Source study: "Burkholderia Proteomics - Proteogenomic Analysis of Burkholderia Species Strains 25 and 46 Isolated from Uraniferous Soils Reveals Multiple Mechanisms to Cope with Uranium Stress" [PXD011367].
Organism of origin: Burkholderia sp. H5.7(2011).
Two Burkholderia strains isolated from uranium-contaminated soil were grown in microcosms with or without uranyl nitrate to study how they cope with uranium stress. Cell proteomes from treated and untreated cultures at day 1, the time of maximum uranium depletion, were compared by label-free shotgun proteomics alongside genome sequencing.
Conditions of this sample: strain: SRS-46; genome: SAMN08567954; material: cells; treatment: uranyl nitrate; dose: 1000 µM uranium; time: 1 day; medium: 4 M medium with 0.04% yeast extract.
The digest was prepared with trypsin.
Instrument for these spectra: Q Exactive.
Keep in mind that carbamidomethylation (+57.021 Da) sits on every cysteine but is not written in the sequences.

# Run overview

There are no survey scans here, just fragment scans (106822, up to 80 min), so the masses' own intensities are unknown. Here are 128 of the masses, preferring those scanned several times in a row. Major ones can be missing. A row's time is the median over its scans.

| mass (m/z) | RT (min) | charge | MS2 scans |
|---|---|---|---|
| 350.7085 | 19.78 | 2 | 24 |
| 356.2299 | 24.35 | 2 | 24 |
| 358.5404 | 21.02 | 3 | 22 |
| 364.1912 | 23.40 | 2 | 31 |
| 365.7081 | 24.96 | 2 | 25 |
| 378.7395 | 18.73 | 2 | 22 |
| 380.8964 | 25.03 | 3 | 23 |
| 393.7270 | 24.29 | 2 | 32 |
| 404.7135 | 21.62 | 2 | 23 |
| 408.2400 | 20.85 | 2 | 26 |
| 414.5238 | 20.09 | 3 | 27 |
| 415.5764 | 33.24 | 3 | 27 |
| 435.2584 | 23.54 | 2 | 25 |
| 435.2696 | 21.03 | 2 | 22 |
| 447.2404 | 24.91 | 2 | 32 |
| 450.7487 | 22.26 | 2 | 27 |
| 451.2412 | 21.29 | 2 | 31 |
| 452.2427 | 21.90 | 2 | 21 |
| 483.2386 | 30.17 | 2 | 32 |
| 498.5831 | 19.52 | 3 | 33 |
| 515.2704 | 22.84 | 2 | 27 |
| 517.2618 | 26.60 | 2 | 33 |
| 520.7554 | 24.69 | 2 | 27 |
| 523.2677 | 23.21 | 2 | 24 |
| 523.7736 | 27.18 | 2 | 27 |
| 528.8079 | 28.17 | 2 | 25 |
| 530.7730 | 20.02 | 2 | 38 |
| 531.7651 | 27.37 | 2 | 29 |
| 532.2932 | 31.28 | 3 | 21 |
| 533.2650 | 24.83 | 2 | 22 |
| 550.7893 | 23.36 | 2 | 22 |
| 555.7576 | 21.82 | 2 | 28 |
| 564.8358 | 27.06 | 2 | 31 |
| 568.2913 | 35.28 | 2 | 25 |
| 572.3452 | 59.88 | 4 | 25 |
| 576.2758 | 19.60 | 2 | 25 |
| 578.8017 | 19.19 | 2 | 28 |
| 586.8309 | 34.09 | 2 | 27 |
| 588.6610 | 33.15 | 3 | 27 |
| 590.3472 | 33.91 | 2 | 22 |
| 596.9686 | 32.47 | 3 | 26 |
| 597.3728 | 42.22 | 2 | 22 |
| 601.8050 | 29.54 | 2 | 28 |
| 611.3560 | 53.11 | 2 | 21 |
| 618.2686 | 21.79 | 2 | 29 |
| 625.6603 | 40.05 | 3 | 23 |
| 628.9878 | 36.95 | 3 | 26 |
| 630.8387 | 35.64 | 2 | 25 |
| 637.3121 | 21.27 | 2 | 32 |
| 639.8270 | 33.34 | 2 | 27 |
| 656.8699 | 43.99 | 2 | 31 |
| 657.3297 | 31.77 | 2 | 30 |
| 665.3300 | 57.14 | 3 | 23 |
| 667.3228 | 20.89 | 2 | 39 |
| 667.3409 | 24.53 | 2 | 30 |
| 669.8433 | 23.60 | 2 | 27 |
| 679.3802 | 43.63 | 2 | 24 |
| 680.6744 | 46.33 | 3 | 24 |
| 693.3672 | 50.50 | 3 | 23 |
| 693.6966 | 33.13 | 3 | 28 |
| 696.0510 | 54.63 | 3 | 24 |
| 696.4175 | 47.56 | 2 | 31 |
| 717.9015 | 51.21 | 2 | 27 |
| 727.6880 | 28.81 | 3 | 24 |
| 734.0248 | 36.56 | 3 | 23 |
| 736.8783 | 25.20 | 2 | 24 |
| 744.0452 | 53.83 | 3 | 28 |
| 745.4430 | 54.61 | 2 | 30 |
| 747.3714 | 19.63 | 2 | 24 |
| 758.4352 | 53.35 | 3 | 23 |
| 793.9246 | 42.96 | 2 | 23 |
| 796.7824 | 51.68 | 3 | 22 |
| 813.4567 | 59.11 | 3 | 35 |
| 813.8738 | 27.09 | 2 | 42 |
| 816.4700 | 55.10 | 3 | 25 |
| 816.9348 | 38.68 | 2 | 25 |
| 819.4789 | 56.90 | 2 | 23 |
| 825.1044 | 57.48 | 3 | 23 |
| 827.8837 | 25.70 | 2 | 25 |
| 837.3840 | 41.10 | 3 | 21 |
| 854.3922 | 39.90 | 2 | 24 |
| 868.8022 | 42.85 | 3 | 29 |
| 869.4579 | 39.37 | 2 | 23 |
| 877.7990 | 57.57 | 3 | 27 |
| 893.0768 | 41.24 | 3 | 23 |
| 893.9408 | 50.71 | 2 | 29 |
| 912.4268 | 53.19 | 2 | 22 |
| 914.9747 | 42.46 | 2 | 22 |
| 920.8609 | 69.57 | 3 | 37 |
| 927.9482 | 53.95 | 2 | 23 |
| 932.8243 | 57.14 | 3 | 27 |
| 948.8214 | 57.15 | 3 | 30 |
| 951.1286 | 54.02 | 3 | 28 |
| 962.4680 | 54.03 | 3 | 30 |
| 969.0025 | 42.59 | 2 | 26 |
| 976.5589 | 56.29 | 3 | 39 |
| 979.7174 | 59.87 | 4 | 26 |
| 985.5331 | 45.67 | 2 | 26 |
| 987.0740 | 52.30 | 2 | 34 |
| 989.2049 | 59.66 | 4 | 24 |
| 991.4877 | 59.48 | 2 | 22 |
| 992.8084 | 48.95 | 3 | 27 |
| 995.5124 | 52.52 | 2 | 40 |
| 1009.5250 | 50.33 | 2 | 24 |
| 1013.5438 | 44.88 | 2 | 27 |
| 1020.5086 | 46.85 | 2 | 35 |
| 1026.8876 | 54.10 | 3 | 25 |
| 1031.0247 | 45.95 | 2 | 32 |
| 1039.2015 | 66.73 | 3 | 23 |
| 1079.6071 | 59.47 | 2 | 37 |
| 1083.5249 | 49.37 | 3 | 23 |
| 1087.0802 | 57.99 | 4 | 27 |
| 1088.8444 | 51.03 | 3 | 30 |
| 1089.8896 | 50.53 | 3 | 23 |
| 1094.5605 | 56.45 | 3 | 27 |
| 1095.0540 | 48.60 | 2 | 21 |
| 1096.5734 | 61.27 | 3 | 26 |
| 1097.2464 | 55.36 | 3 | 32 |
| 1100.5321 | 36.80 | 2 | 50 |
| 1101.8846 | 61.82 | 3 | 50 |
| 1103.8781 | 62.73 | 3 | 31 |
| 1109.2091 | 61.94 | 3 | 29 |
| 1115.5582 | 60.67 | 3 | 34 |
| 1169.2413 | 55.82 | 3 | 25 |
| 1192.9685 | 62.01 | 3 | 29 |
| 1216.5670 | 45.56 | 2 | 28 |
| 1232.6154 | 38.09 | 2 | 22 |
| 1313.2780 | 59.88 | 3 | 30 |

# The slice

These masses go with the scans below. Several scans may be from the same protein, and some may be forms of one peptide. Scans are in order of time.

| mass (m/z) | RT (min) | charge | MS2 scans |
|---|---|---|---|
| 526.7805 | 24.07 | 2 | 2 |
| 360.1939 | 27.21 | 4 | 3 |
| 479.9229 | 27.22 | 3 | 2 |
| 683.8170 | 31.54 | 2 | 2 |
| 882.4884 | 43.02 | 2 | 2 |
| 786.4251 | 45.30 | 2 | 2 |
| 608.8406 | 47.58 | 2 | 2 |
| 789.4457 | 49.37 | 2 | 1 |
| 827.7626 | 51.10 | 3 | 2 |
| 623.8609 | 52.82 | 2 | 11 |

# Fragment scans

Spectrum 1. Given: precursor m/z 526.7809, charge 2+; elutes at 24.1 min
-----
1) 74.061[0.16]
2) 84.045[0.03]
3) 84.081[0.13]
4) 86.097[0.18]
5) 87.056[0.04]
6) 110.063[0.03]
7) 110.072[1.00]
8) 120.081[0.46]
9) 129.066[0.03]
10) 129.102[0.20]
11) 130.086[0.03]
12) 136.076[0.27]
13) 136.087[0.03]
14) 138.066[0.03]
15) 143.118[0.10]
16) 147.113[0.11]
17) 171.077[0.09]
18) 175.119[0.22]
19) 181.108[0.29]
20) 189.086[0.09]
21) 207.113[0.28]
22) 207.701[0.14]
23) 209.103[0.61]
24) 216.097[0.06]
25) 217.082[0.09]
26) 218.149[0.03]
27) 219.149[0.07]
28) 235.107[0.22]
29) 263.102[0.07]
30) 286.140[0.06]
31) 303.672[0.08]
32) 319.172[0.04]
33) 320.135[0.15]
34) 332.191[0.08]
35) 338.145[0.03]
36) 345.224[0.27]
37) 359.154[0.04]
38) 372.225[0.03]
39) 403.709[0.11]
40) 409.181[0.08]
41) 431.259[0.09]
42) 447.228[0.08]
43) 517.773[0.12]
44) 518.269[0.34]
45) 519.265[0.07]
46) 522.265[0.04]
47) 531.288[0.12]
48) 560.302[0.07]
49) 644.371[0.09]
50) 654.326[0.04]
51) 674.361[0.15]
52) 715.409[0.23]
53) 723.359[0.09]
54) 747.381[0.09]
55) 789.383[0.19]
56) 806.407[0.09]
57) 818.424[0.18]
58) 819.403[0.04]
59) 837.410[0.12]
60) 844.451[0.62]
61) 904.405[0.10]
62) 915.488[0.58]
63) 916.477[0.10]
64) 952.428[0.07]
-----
Likeliest peptide: HAEAIADAVR, probability 99%
Explained peaks:
84.045 → immonium E-H2O
86.097 → immonium L/I
110.072 → immonium H
175.119 → y(1)
181.108 → a(2)
209.103 → b(2)
286.140 → internal DAV
320.135 → b(3)-H2O
338.145 → b(3)
345.224 → y(3)
409.181 → b(4)
517.773 → parent-H2O^2+
522.265 → b(5)
531.288 → y(5)
644.371 → y(6)
715.409 → y(7)
844.451 → y(8)
915.488 → y(9)
Apparently also in the isolation window: FDDGVAQGSR, 2+, precursor 526.24. Ions: b(2) 263.102, y(3) 319.172, y(4) 447.228, y(5) 518.269, y(7) 674.361, y(8) 789.383, y(9) 904.405

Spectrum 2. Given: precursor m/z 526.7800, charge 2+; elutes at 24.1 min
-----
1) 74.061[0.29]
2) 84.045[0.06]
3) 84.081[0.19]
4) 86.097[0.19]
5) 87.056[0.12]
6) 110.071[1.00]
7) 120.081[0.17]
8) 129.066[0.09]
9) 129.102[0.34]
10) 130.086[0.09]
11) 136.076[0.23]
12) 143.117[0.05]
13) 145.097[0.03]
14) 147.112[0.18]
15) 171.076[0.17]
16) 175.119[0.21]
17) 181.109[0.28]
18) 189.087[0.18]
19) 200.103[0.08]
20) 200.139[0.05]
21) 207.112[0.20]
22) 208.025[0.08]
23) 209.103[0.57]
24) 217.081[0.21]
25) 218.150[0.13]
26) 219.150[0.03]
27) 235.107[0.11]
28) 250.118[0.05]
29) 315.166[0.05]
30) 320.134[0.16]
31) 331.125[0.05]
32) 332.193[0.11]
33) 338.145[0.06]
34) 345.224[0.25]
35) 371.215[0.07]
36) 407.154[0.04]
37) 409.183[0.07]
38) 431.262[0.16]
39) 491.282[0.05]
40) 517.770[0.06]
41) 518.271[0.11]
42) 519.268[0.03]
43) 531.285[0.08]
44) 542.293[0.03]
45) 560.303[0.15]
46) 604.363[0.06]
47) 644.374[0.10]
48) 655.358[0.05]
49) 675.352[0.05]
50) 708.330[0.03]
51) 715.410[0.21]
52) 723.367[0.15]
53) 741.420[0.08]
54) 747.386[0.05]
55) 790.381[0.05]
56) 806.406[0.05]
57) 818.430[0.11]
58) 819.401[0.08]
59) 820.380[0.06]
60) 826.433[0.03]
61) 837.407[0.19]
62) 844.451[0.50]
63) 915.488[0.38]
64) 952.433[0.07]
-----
The same precursor as scan 1 and at about the same time. Recurring here: scan 1's b(4), y(1), y(3), y(5), y(6), y(7), y(8) and y(9).
Likeliest peptide: HAEAIADAVR, probability 99%
Explained peaks:
84.045 → immonium E-H2O
86.097 → immonium L/I
110.071 → immonium H
175.119 → y(1)
181.109 → a(2)
209.103 → b(2)
320.134 → b(3)-H2O
338.145 → b(3)
345.224 → y(3)
409.183 → b(4)
517.770 → parent-H2O^2+
531.285 → y(5)
644.374 → y(6)
708.330 → b(7)
715.410 → y(7)
826.433 → y(8)-H2O
844.451 → y(8)
915.488 → y(9)

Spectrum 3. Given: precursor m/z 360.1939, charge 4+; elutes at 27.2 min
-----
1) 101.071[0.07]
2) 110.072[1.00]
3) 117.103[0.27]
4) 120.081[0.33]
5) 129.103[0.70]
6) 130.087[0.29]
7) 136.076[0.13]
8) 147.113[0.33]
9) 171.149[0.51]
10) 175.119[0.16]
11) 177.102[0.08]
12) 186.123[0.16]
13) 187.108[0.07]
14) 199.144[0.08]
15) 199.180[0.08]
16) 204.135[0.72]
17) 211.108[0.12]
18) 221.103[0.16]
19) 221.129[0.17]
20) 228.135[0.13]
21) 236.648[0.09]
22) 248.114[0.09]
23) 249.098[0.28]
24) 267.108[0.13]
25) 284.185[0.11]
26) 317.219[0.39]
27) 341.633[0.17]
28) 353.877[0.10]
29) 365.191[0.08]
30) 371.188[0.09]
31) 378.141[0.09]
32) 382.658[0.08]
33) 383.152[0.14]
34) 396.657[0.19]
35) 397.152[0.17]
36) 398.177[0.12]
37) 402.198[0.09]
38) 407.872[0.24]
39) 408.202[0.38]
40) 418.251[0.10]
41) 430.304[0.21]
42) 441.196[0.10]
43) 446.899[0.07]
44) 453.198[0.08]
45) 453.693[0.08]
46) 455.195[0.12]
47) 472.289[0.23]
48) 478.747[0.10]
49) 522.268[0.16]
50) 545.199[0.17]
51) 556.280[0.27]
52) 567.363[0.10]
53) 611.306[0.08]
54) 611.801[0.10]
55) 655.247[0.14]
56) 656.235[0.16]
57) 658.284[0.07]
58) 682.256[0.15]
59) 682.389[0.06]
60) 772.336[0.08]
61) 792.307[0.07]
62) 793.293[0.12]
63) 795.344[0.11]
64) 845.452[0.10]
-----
Likeliest peptide: VVQHEYDHLIGK, probability 99%
Explained peaks:
101.071 → immonium Q
110.072 → immonium H
129.103 → y(1)-H2O
130.087 → y(1)-NH3
136.076 → immonium Y
147.113 → y(1)
171.149 → a(2)
186.123 → y(2)-H2O
187.108 → y(2)-NH3
199.144 → b(2)
204.135 → y(2)
228.135 → y(6)^3+
249.098 → internal HE-H2O
267.108 → internal HE
284.185 → y(5)^2+
317.219 → y(3)
365.191 → internal VQH
371.188 → y(9)^3+
430.304 → y(4)
446.899 → y(11)^3+
478.747 → y(8)-H2O^2+
545.199 → internal HEYD
556.280 → y(9)^2+
567.363 → y(5)
611.306 → y(10)-H2O^2+
611.801 → y(10)-NH3^2+
682.389 → y(6)
845.452 → y(7)

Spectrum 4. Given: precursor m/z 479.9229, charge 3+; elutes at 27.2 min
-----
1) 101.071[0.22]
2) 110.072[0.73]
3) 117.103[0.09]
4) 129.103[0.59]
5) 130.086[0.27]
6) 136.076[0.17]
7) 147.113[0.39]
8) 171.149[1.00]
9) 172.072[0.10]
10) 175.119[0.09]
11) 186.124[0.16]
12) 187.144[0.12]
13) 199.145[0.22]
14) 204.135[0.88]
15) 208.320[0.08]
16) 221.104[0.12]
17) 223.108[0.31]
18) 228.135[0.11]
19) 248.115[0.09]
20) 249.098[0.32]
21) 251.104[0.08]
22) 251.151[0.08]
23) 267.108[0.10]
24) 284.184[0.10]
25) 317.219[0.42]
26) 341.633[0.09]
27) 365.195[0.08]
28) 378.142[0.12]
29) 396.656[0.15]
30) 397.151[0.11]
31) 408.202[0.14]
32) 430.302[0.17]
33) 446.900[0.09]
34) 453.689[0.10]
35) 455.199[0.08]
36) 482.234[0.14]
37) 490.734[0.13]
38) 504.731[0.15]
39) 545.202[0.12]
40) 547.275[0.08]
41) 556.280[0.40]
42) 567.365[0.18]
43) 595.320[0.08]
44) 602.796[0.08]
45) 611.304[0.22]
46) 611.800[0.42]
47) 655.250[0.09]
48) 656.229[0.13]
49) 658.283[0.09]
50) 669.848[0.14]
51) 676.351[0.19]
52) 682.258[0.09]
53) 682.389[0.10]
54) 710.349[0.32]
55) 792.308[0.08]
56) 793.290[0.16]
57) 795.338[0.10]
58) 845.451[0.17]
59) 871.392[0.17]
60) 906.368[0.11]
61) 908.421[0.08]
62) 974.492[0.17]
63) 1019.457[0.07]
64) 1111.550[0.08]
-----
The same neutral mass as scan 3, at another charge and at about the same time. Shared peaks include that scan's y(3), y(4), y(5), y(5)^2+, y(6), y(7), y(9)^2+ and y(11)^3+.
Likeliest peptide: VVQHEYDHLIGK, probability 99%
Explained peaks:
101.071 → immonium Q
110.072 → immonium H
129.103 → y(1)-H2O
130.086 → y(1)-NH3
136.076 → immonium Y
147.113 → y(1)
171.149 → a(2)
186.124 → y(2)-H2O
199.145 → b(2)
204.135 → y(2)
228.135 → internal VQ
249.098 → internal HE-H2O
251.151 → internal HL
267.108 → internal HE
284.184 → y(5)^2+
317.219 → y(3)
365.195 → internal VQH
430.302 → y(4)
446.900 → y(11)^3+
504.731 → b(8)^2+
545.202 → internal HEYD
547.275 → y(9)-H2O^2+
556.280 → y(9)^2+
567.365 → y(5)
611.304 → y(10)-H2O^2+
611.800 → y(10)-NH3^2+
669.848 → y(11)^2+
682.389 → y(6)
845.451 → y(7)
871.392 → b(7)
974.492 → y(8)
1111.550 → y(9)

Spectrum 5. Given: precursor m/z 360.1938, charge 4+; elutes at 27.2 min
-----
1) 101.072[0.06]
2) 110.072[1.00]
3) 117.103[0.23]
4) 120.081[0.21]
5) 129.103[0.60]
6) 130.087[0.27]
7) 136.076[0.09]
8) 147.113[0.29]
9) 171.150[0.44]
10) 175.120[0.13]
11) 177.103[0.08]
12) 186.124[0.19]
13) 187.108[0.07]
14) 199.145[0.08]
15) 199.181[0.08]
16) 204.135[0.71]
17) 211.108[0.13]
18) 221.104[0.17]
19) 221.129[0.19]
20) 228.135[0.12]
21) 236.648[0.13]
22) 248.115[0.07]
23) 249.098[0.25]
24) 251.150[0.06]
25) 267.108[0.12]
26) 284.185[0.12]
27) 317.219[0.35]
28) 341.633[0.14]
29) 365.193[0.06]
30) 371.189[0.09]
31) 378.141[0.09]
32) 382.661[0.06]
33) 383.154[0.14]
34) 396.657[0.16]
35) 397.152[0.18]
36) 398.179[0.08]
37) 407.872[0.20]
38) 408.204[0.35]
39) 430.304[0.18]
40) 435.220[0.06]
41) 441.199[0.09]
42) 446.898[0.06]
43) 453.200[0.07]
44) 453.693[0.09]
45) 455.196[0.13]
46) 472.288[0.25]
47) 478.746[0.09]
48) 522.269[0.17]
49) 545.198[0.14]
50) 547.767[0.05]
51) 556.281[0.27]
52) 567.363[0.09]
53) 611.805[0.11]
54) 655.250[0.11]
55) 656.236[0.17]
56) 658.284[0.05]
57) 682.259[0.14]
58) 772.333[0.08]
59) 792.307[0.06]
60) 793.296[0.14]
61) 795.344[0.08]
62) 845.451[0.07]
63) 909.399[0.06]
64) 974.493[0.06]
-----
The same precursor as scan 3 and at about the same time. The peaks in common include scan 3's y(4), y(5), y(5)^2+, y(6)^3+, y(7), y(9)^2+, y(9)^3+ and y(11)^3+.
Likeliest peptide: VVQHEYDHLIGK, probability 99%
Explained peaks:
101.072 → immonium Q
110.072 → immonium H
129.103 → y(1)-H2O
130.087 → y(1)-NH3
136.076 → immonium Y
147.113 → y(1)
171.150 → a(2)
186.124 → y(2)-H2O
187.108 → y(2)-NH3
199.145 → b(2)
204.135 → y(2)
228.135 → y(6)^3+
249.098 → internal HE-H2O
251.150 → internal HL
267.108 → internal HE
284.185 → y(5)^2+
317.219 → y(3)
365.193 → internal VQH
371.189 → y(9)^3+
430.304 → y(4)
446.898 → y(11)^3+
478.746 → y(8)-H2O^2+
545.198 → internal HEYD
547.767 → y(9)-NH3^2+
556.281 → y(9)^2+
567.363 → y(5)
845.451 → y(7)
974.493 → y(8)

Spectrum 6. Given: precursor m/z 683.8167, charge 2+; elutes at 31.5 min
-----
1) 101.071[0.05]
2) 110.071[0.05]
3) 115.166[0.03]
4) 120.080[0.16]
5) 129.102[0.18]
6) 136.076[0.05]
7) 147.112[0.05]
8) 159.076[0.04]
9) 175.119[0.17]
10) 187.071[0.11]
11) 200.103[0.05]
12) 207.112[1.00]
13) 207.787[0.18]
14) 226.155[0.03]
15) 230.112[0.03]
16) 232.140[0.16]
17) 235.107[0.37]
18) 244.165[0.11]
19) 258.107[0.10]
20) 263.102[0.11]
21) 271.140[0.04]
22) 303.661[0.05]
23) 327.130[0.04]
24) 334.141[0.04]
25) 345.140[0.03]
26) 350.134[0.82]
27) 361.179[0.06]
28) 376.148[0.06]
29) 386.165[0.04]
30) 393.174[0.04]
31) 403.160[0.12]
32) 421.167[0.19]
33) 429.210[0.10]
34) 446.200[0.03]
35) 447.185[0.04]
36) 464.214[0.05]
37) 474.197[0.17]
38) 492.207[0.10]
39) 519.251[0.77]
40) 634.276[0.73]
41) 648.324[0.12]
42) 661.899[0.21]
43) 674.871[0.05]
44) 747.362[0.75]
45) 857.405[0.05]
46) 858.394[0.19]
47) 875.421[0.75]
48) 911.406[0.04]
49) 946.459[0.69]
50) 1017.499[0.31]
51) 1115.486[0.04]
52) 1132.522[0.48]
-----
Likeliest peptide: SFDAAQIDGSEAR, probability 99%
Explained peaks:
101.071 → immonium Q
120.080 → immonium F
159.076 → internal DA-CO
175.119 → y(1)
187.071 → internal DA
200.103 → internal AQ
207.112 → a(2)
235.107 → b(2)
258.107 → internal DAA
263.102 → internal FD
271.140 → internal AAQ
334.141 → internal FDA
345.140 → internal GSEA
350.134 → b(3)
386.165 → internal DAAQ
393.174 → a(4)
403.160 → b(4)-H2O
421.167 → b(4)
429.210 → y(8)-H2O^2+
464.214 → a(5)
474.197 → b(5)-H2O
492.207 → b(5)
519.251 → y(5)
634.276 → y(6)
747.362 → y(7)
857.405 → y(8)-H2O
858.394 → y(8)-NH3
875.421 → y(8)
946.459 → y(9)
1017.499 → y(10)
1115.486 → y(11)-NH3
1132.522 → y(11)

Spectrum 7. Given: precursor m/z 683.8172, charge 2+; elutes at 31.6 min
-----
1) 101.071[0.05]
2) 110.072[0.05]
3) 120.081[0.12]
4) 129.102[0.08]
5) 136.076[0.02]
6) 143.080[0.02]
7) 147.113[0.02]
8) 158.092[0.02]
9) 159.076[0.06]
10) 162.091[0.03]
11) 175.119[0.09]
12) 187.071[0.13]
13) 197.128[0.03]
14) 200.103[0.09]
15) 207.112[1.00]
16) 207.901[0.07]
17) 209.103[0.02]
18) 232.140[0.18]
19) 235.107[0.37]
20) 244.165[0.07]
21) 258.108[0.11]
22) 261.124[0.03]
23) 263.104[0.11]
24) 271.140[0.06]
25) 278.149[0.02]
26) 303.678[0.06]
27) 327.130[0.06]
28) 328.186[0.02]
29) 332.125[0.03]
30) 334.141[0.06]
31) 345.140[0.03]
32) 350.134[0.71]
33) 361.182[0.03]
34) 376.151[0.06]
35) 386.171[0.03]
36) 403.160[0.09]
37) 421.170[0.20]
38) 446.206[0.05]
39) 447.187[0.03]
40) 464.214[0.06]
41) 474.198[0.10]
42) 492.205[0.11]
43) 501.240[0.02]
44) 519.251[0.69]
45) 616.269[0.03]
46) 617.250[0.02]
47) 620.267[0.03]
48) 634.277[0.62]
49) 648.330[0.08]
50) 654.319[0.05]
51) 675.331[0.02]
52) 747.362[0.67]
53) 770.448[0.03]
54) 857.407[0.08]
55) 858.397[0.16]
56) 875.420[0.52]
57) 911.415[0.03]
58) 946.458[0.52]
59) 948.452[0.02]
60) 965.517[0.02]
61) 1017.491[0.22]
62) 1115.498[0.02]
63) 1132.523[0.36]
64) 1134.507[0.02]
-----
The same precursor as scan 6 and at about the same time. Recurring here: that scan's y(1), y(5), y(6), y(7), y(8), y(9), y(10) and y(11).
Likeliest peptide: SFDAAQIDGSEAR, probability 99%
Explained peaks:
101.071 → immonium Q
120.081 → immonium F
143.080 → internal AA
158.092 → y(1)-NH3
159.076 → internal DA-CO
175.119 → y(1)
187.071 → internal DA
200.103 → internal AQ
207.112 → a(2)
235.107 → b(2)
258.108 → internal DAA
263.104 → internal FD
271.140 → internal AAQ
332.125 → b(3)-H2O
334.141 → internal FDA
345.140 → internal GSEA
350.134 → b(3)
403.160 → b(4)-H2O
421.170 → b(4)
464.214 → a(5)
474.198 → b(5)-H2O
492.205 → b(5)
501.240 → y(5)-H2O
519.251 → y(5)
616.269 → y(6)-H2O
617.250 → y(6)-NH3
620.267 → b(6)
634.277 → y(6)
747.362 → y(7)
857.407 → y(8)-H2O
858.397 → y(8)-NH3
875.420 → y(8)
946.458 → y(9)
1017.491 → y(10)
1115.498 → y(11)-NH3
1132.523 → y(11)

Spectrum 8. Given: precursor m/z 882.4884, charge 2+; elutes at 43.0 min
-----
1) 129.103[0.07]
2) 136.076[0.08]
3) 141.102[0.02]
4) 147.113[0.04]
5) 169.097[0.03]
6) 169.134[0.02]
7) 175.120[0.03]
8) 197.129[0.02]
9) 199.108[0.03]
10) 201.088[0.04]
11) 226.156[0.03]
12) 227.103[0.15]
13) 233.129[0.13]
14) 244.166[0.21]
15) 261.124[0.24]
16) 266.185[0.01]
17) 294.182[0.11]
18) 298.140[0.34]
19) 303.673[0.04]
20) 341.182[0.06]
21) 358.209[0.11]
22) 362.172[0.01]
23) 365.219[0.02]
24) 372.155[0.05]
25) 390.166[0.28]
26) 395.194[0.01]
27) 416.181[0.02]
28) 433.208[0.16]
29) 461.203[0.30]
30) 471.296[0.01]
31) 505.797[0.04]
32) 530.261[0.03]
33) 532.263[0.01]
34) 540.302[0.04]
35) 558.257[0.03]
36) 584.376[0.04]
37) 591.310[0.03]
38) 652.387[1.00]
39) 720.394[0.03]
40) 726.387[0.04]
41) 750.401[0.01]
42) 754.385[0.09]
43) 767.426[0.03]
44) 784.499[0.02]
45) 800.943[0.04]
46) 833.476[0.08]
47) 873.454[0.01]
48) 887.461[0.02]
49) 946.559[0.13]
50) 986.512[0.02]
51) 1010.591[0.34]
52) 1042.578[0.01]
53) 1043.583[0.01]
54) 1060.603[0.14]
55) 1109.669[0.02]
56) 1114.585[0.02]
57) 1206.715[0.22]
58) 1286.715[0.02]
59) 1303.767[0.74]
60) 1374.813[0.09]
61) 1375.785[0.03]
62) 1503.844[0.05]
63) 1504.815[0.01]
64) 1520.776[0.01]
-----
Likeliest peptide: YPEAPPVPETVLINPK, probability 99%
Explained peaks:
129.103 → y(1)-H2O
136.076 → immonium Y
141.102 → internal AP-CO
147.113 → y(1)
169.097 → internal AP
169.134 → internal PV-CO
197.129 → internal PV
199.108 → internal PE-CO
201.088 → internal EA
226.156 → y(2)-H2O
227.103 → internal PE
233.129 → a(2)
244.166 → y(2)
261.124 → b(2)
294.182 → internal PPV
298.140 → internal PEA
341.182 → y(3)-NH3
358.209 → y(3)
362.172 → a(3)
365.219 → internal APPV
372.155 → b(3)-H2O
390.166 → b(3)
395.194 → internal PEAP
433.208 → a(4)
461.203 → b(4)
471.296 → y(4)
505.797 → y(9)^2+
530.261 → a(5)
540.302 → internal PETVL
558.257 → b(5)
584.376 → y(5)
652.387 → y(12)^2+
726.387 → a(7)
754.385 → b(7)
784.499 → y(7)
1010.591 → y(9)
1109.669 → y(10)
1206.715 → y(11)
1303.767 → y(12)
1374.813 → y(13)
1503.844 → y(14)

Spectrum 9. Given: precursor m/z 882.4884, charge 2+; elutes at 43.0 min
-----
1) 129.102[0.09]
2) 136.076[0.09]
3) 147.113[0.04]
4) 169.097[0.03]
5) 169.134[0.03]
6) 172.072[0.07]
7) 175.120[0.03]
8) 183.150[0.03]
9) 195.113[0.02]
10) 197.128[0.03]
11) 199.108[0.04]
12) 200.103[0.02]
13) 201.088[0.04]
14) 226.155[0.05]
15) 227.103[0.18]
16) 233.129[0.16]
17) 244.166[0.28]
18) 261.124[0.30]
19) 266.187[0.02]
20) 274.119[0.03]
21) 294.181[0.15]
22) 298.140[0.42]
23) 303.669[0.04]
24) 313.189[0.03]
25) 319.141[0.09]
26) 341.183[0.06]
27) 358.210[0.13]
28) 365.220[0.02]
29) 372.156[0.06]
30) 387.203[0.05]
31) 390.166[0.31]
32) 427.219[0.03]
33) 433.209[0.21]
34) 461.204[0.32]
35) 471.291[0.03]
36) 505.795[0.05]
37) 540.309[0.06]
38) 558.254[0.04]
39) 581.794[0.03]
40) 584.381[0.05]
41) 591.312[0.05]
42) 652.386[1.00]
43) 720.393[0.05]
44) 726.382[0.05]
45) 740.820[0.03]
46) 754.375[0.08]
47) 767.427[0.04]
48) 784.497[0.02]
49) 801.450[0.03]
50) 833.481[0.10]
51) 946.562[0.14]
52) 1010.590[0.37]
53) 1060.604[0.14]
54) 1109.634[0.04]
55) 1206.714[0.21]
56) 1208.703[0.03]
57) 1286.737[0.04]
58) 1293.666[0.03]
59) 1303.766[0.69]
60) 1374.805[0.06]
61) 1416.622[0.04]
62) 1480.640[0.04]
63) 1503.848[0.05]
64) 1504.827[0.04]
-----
Same precursor as scan 8 and at about the same time. Shared peaks include scan 8's y(7), y(9), y(9)^2+, y(11), y(12), y(12)^2+, y(13) and y(14).
Likeliest peptide: YPEAPPVPETVLINPK, probability 99%
Explained peaks:
129.102 → y(1)-H2O
136.076 → immonium Y
147.113 → y(1)
169.097 → internal AP
169.134 → internal PV-CO
195.113 → internal PP
197.128 → internal PV
199.108 → internal PE-CO
201.088 → internal EA
226.155 → y(2)-H2O
227.103 → internal PE
233.129 → a(2)
244.166 → y(2)
261.124 → b(2)
294.181 → internal PPV
298.140 → internal PEA
341.183 → y(3)-NH3
358.210 → y(3)
365.220 → internal APPV
372.156 → b(3)-H2O
390.166 → b(3)
427.219 → internal VPET
433.209 → a(4)
461.204 → b(4)
471.291 → y(4)
505.795 → y(9)^2+
558.254 → b(5)
584.381 → y(5)
591.312 → internal PEAPPV
652.386 → y(12)^2+
726.382 → a(7)
754.375 → b(7)
784.497 → y(7)
1010.590 → y(9)
1206.714 → y(11)
1286.737 → y(12)-NH3
1293.666 → b(12)
1303.766 → y(12)
1374.805 → y(13)
1503.848 → y(14)

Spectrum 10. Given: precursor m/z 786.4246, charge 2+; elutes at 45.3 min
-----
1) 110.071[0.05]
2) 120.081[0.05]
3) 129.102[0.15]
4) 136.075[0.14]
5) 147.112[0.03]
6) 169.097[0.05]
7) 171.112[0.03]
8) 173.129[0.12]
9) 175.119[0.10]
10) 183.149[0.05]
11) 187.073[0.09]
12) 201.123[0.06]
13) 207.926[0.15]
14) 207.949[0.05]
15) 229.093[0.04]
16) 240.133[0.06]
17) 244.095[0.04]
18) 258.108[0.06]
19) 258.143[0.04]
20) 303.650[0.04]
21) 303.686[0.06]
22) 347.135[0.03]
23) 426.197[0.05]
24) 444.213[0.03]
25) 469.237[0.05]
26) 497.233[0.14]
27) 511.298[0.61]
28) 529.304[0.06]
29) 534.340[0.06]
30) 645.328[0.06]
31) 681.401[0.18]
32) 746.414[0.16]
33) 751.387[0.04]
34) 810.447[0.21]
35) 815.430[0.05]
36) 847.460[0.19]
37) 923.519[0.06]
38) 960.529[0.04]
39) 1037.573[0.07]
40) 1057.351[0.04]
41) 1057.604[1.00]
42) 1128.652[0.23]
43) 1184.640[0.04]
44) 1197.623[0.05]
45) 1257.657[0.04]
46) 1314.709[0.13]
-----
Likeliest peptide: GTVGEAPITPDFVLR, probability 99%
Explained peaks:
120.081 → immonium F
169.097 → internal AP
173.129 → internal TV-CO
175.119 → y(1)
187.073 → internal GE
201.123 → internal TV
240.133 → b(3)-H2O
258.108 → internal GEA
258.143 → b(3)
426.197 → b(5)-H2O
444.213 → b(5)
497.233 → b(6)-H2O
529.304 → y(9)^2+
534.340 → y(4)
746.414 → y(6)
847.460 → y(7)
1057.604 → y(9)
1128.652 → y(10)
1314.709 → y(12)

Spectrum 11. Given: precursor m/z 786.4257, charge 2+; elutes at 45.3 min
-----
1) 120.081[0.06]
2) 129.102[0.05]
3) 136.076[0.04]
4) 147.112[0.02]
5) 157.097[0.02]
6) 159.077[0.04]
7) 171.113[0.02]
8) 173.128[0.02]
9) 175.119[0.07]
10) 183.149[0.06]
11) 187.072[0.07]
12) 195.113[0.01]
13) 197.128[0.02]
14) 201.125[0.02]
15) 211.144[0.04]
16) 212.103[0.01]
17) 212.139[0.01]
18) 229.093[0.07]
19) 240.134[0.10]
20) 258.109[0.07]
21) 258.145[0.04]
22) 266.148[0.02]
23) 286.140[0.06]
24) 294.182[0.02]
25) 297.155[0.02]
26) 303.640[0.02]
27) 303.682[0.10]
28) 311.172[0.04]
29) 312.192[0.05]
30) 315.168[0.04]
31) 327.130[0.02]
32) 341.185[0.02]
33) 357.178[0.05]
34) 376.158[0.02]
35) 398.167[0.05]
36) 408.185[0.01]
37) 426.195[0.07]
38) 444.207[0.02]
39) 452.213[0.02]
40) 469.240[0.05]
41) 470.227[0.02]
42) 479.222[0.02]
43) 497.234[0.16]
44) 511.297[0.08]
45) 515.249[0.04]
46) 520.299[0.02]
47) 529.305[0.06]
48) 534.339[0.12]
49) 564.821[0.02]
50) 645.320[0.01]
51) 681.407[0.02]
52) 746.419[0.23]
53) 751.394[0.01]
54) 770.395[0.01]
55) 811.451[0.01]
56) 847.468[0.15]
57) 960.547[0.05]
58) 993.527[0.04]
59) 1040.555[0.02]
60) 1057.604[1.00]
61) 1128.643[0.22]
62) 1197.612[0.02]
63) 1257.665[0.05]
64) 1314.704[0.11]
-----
The same precursor as scan 10 and at about the same time. Recurring here: scan 10's y(1), y(4), y(6), y(7), y(9), y(9)^2+, y(10) and y(12).
Likeliest peptide: GTVGEAPITPDFVLR, probability 99%
Explained peaks:
120.081 → immonium F
129.102 → internal VG-CO
157.097 → internal VG
159.077 → b(2)
173.128 → internal TV-CO
175.119 → y(1)
183.149 → internal PI-CO
187.072 → internal GE
201.125 → internal TV
211.144 → internal PI
240.134 → b(3)-H2O
258.109 → internal GEA
258.145 → b(3)
286.140 → internal VGE
294.182 → internal PIT-H2O
297.155 → b(4)-H2O
312.192 → internal PIT
315.168 → b(4)
357.178 → internal VGEA
426.195 → b(5)-H2O
444.207 → b(5)
497.234 → b(6)-H2O
515.249 → b(6)
520.299 → y(9)-H2O^2+
529.305 → y(9)^2+
534.339 → y(4)
564.821 → y(10)^2+
746.419 → y(6)
847.468 → y(7)
960.547 → y(8)
1057.604 → y(9)
1128.643 → y(10)
1257.665 → y(11)
1314.704 → y(12)

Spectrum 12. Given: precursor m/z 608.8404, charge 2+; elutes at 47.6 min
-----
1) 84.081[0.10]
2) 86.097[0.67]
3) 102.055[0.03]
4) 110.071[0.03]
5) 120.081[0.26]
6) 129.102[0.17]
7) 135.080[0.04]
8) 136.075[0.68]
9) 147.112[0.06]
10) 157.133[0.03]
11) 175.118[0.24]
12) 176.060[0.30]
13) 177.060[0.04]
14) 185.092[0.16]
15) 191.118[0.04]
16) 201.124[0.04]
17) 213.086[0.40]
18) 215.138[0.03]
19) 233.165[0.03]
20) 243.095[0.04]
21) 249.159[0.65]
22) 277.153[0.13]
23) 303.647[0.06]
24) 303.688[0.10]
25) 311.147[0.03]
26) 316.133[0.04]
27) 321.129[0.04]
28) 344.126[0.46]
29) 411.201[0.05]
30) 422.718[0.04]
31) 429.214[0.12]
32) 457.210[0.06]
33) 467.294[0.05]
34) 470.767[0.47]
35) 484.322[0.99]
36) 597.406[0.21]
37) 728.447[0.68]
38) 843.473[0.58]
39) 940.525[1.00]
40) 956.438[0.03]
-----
Likeliest peptide: LYPDMLPLVR, probability 99%
Explained peaks:
86.097 → immonium L/I
136.075 → immonium Y
175.118 → y(1)
185.092 → internal PD-CO
213.086 → internal PD
249.159 → a(2)
277.153 → b(2)
344.126 → internal PDM
457.210 → internal PDML
467.294 → y(4)-NH3
470.767 → y(8)^2+
484.322 → y(4)
597.406 → y(5)
728.447 → y(6)
843.473 → y(7)
940.525 → y(8)

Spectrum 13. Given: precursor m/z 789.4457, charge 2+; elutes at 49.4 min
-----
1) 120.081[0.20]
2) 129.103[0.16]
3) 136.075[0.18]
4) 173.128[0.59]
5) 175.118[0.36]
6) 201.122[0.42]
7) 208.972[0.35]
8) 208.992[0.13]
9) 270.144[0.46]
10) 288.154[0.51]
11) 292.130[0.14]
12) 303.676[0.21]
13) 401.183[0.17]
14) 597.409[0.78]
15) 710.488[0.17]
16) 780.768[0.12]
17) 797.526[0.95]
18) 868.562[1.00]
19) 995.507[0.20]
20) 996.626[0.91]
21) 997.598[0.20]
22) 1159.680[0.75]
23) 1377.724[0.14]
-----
Likeliest peptide: SISMYQASLPVLIR, probability 99%
Explained peaks:
136.075 → immonium Y
173.128 → a(2)
175.118 → y(1)
201.122 → b(2)
270.144 → b(3)-H2O
288.154 → b(3)
292.130 → internal YQ
401.183 → b(4)-H2O
597.409 → y(5)
710.488 → y(6)
797.526 → y(7)
868.562 → y(8)
996.626 → y(9)
1159.680 → y(10)

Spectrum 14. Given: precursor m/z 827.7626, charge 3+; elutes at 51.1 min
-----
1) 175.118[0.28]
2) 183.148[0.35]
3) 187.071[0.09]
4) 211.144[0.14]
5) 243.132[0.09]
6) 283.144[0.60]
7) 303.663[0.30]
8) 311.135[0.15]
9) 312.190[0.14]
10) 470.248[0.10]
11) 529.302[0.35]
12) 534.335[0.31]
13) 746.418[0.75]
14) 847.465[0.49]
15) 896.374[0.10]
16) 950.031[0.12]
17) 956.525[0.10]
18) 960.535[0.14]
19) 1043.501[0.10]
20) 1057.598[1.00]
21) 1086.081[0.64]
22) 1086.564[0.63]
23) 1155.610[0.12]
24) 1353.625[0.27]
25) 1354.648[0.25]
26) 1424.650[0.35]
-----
Against scan 11, the neutral mass is about 909.43 Da heavier. The peaks in common include that scan's y(1), y(4), y(6), y(7), y(8), y(9) and y(9)^2+. Shifted by that mass: that scan's b(5) to 1353.625 (b(13) here), b(6) to 1424.650 (b(14) here).
Likeliest peptide: YFGTDGIRGTVGEAPITPDFVLR, probability 90%
Explained peaks:
175.118 → y(1)
183.148 → internal PI-CO
187.071 → internal GE
211.144 → internal PI
283.144 → a(2)
311.135 → b(2)
312.190 → internal PIT
529.302 → y(9)^2+
534.335 → y(4)
746.418 → y(6)
847.465 → y(7)
960.535 → y(8)
1057.598 → y(9)
1086.081 → y(21)^2+
1353.625 → b(13)
1424.650 → b(14)

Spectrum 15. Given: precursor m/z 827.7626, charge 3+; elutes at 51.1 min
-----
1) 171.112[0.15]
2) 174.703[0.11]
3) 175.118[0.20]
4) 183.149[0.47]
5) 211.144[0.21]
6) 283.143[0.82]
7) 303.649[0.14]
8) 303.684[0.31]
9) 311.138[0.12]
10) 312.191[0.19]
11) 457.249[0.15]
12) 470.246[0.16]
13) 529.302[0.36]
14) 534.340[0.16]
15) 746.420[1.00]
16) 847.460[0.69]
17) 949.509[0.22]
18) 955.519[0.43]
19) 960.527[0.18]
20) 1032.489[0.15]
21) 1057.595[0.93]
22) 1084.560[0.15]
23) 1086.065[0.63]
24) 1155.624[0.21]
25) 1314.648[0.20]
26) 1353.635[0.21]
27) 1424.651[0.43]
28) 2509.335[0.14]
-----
The same precursor as scan 14 and at about the same time. The peaks in common include scan 14's b(14), y(1), y(4), y(6), y(7), y(9), y(9)^2+ and y(21)^2+.
Likeliest peptide: YFGTDGIRGTVGEAPITPDFVLR, probability 90%
Explained peaks:
171.112 → internal GI
175.118 → y(1)
183.149 → internal PI-CO
211.144 → internal PI
283.143 → a(2)
311.138 → b(2)
312.191 → internal PIT
529.302 → y(9)^2+
534.340 → y(4)
746.420 → y(6)
847.460 → y(7)
949.509 → y(18)^2+
1057.595 → y(9)
1086.065 → y(21)^2+
1353.635 → b(13)
1424.651 → b(14)

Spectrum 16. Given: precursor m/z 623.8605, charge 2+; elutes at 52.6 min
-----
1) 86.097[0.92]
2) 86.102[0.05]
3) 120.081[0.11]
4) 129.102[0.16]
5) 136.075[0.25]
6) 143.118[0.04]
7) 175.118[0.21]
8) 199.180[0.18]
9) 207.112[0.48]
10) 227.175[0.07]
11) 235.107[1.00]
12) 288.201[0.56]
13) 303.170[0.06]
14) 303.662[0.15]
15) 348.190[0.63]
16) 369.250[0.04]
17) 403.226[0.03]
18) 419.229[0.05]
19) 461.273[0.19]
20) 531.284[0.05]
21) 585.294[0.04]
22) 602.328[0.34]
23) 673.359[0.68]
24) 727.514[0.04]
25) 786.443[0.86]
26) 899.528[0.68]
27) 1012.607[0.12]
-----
Likeliest peptide: no reliable match

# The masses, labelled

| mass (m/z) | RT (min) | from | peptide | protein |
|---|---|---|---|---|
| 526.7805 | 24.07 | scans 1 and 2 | HAEAIADAVR | glmM |
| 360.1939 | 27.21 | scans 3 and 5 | VVQHEYDHLIGK | Peptide deformylase (A0AAE8NA88) |
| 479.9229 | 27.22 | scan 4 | VVQHEYDHLIGK | Peptide deformylase (A0AAE8NA88) |
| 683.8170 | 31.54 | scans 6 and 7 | SFDAAQIDGSEAR | DUF1993 domain-containing protein (A0A2S8I4X5) |
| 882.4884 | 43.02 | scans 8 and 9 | YPEAPPVPETVLINPK | Peptide deformylase (A0AAE8NA88) |
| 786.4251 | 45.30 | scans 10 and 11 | GTVGEAPITPDFVLR | glmM |
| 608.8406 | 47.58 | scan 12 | LYPDMLPLVR | DUF1993 domain-containing protein (A0A2S8I4X5) |
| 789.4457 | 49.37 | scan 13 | SISMYQASLPVLIR | DUF1993 domain-containing protein (A0A2S8I4X5) |
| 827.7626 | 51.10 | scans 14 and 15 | YFGTDGIRGTVGEAPITPDFVLR | glmM |
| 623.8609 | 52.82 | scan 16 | unknown | - |

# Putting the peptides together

- Scans 1, 2, 10, 11, 14 and 15: 3 peptides of Phosphoglucosamine mutase (glmM, A0A102KNI0, Burkholderia ubonensis). These scans cover residues 5-27 and 438-447 of its 451 residues.
- Scans 3, 4, 5, 8 and 9: 2 peptides of Peptide deformylase (def_1, A0AAE8NA88, Burkholderia cepacia). These scans cover residues 69-84 and 138-149 of its 177 residues.
- Scans 6, 7, 12 and 13: 3 peptides of DUF1993 domain-containing protein (C5615_34475, A0A2S8I4X5, Burkholderia cepacia). These scans cover residues 2-15, 46-55 and 102-114 of its 172 residues.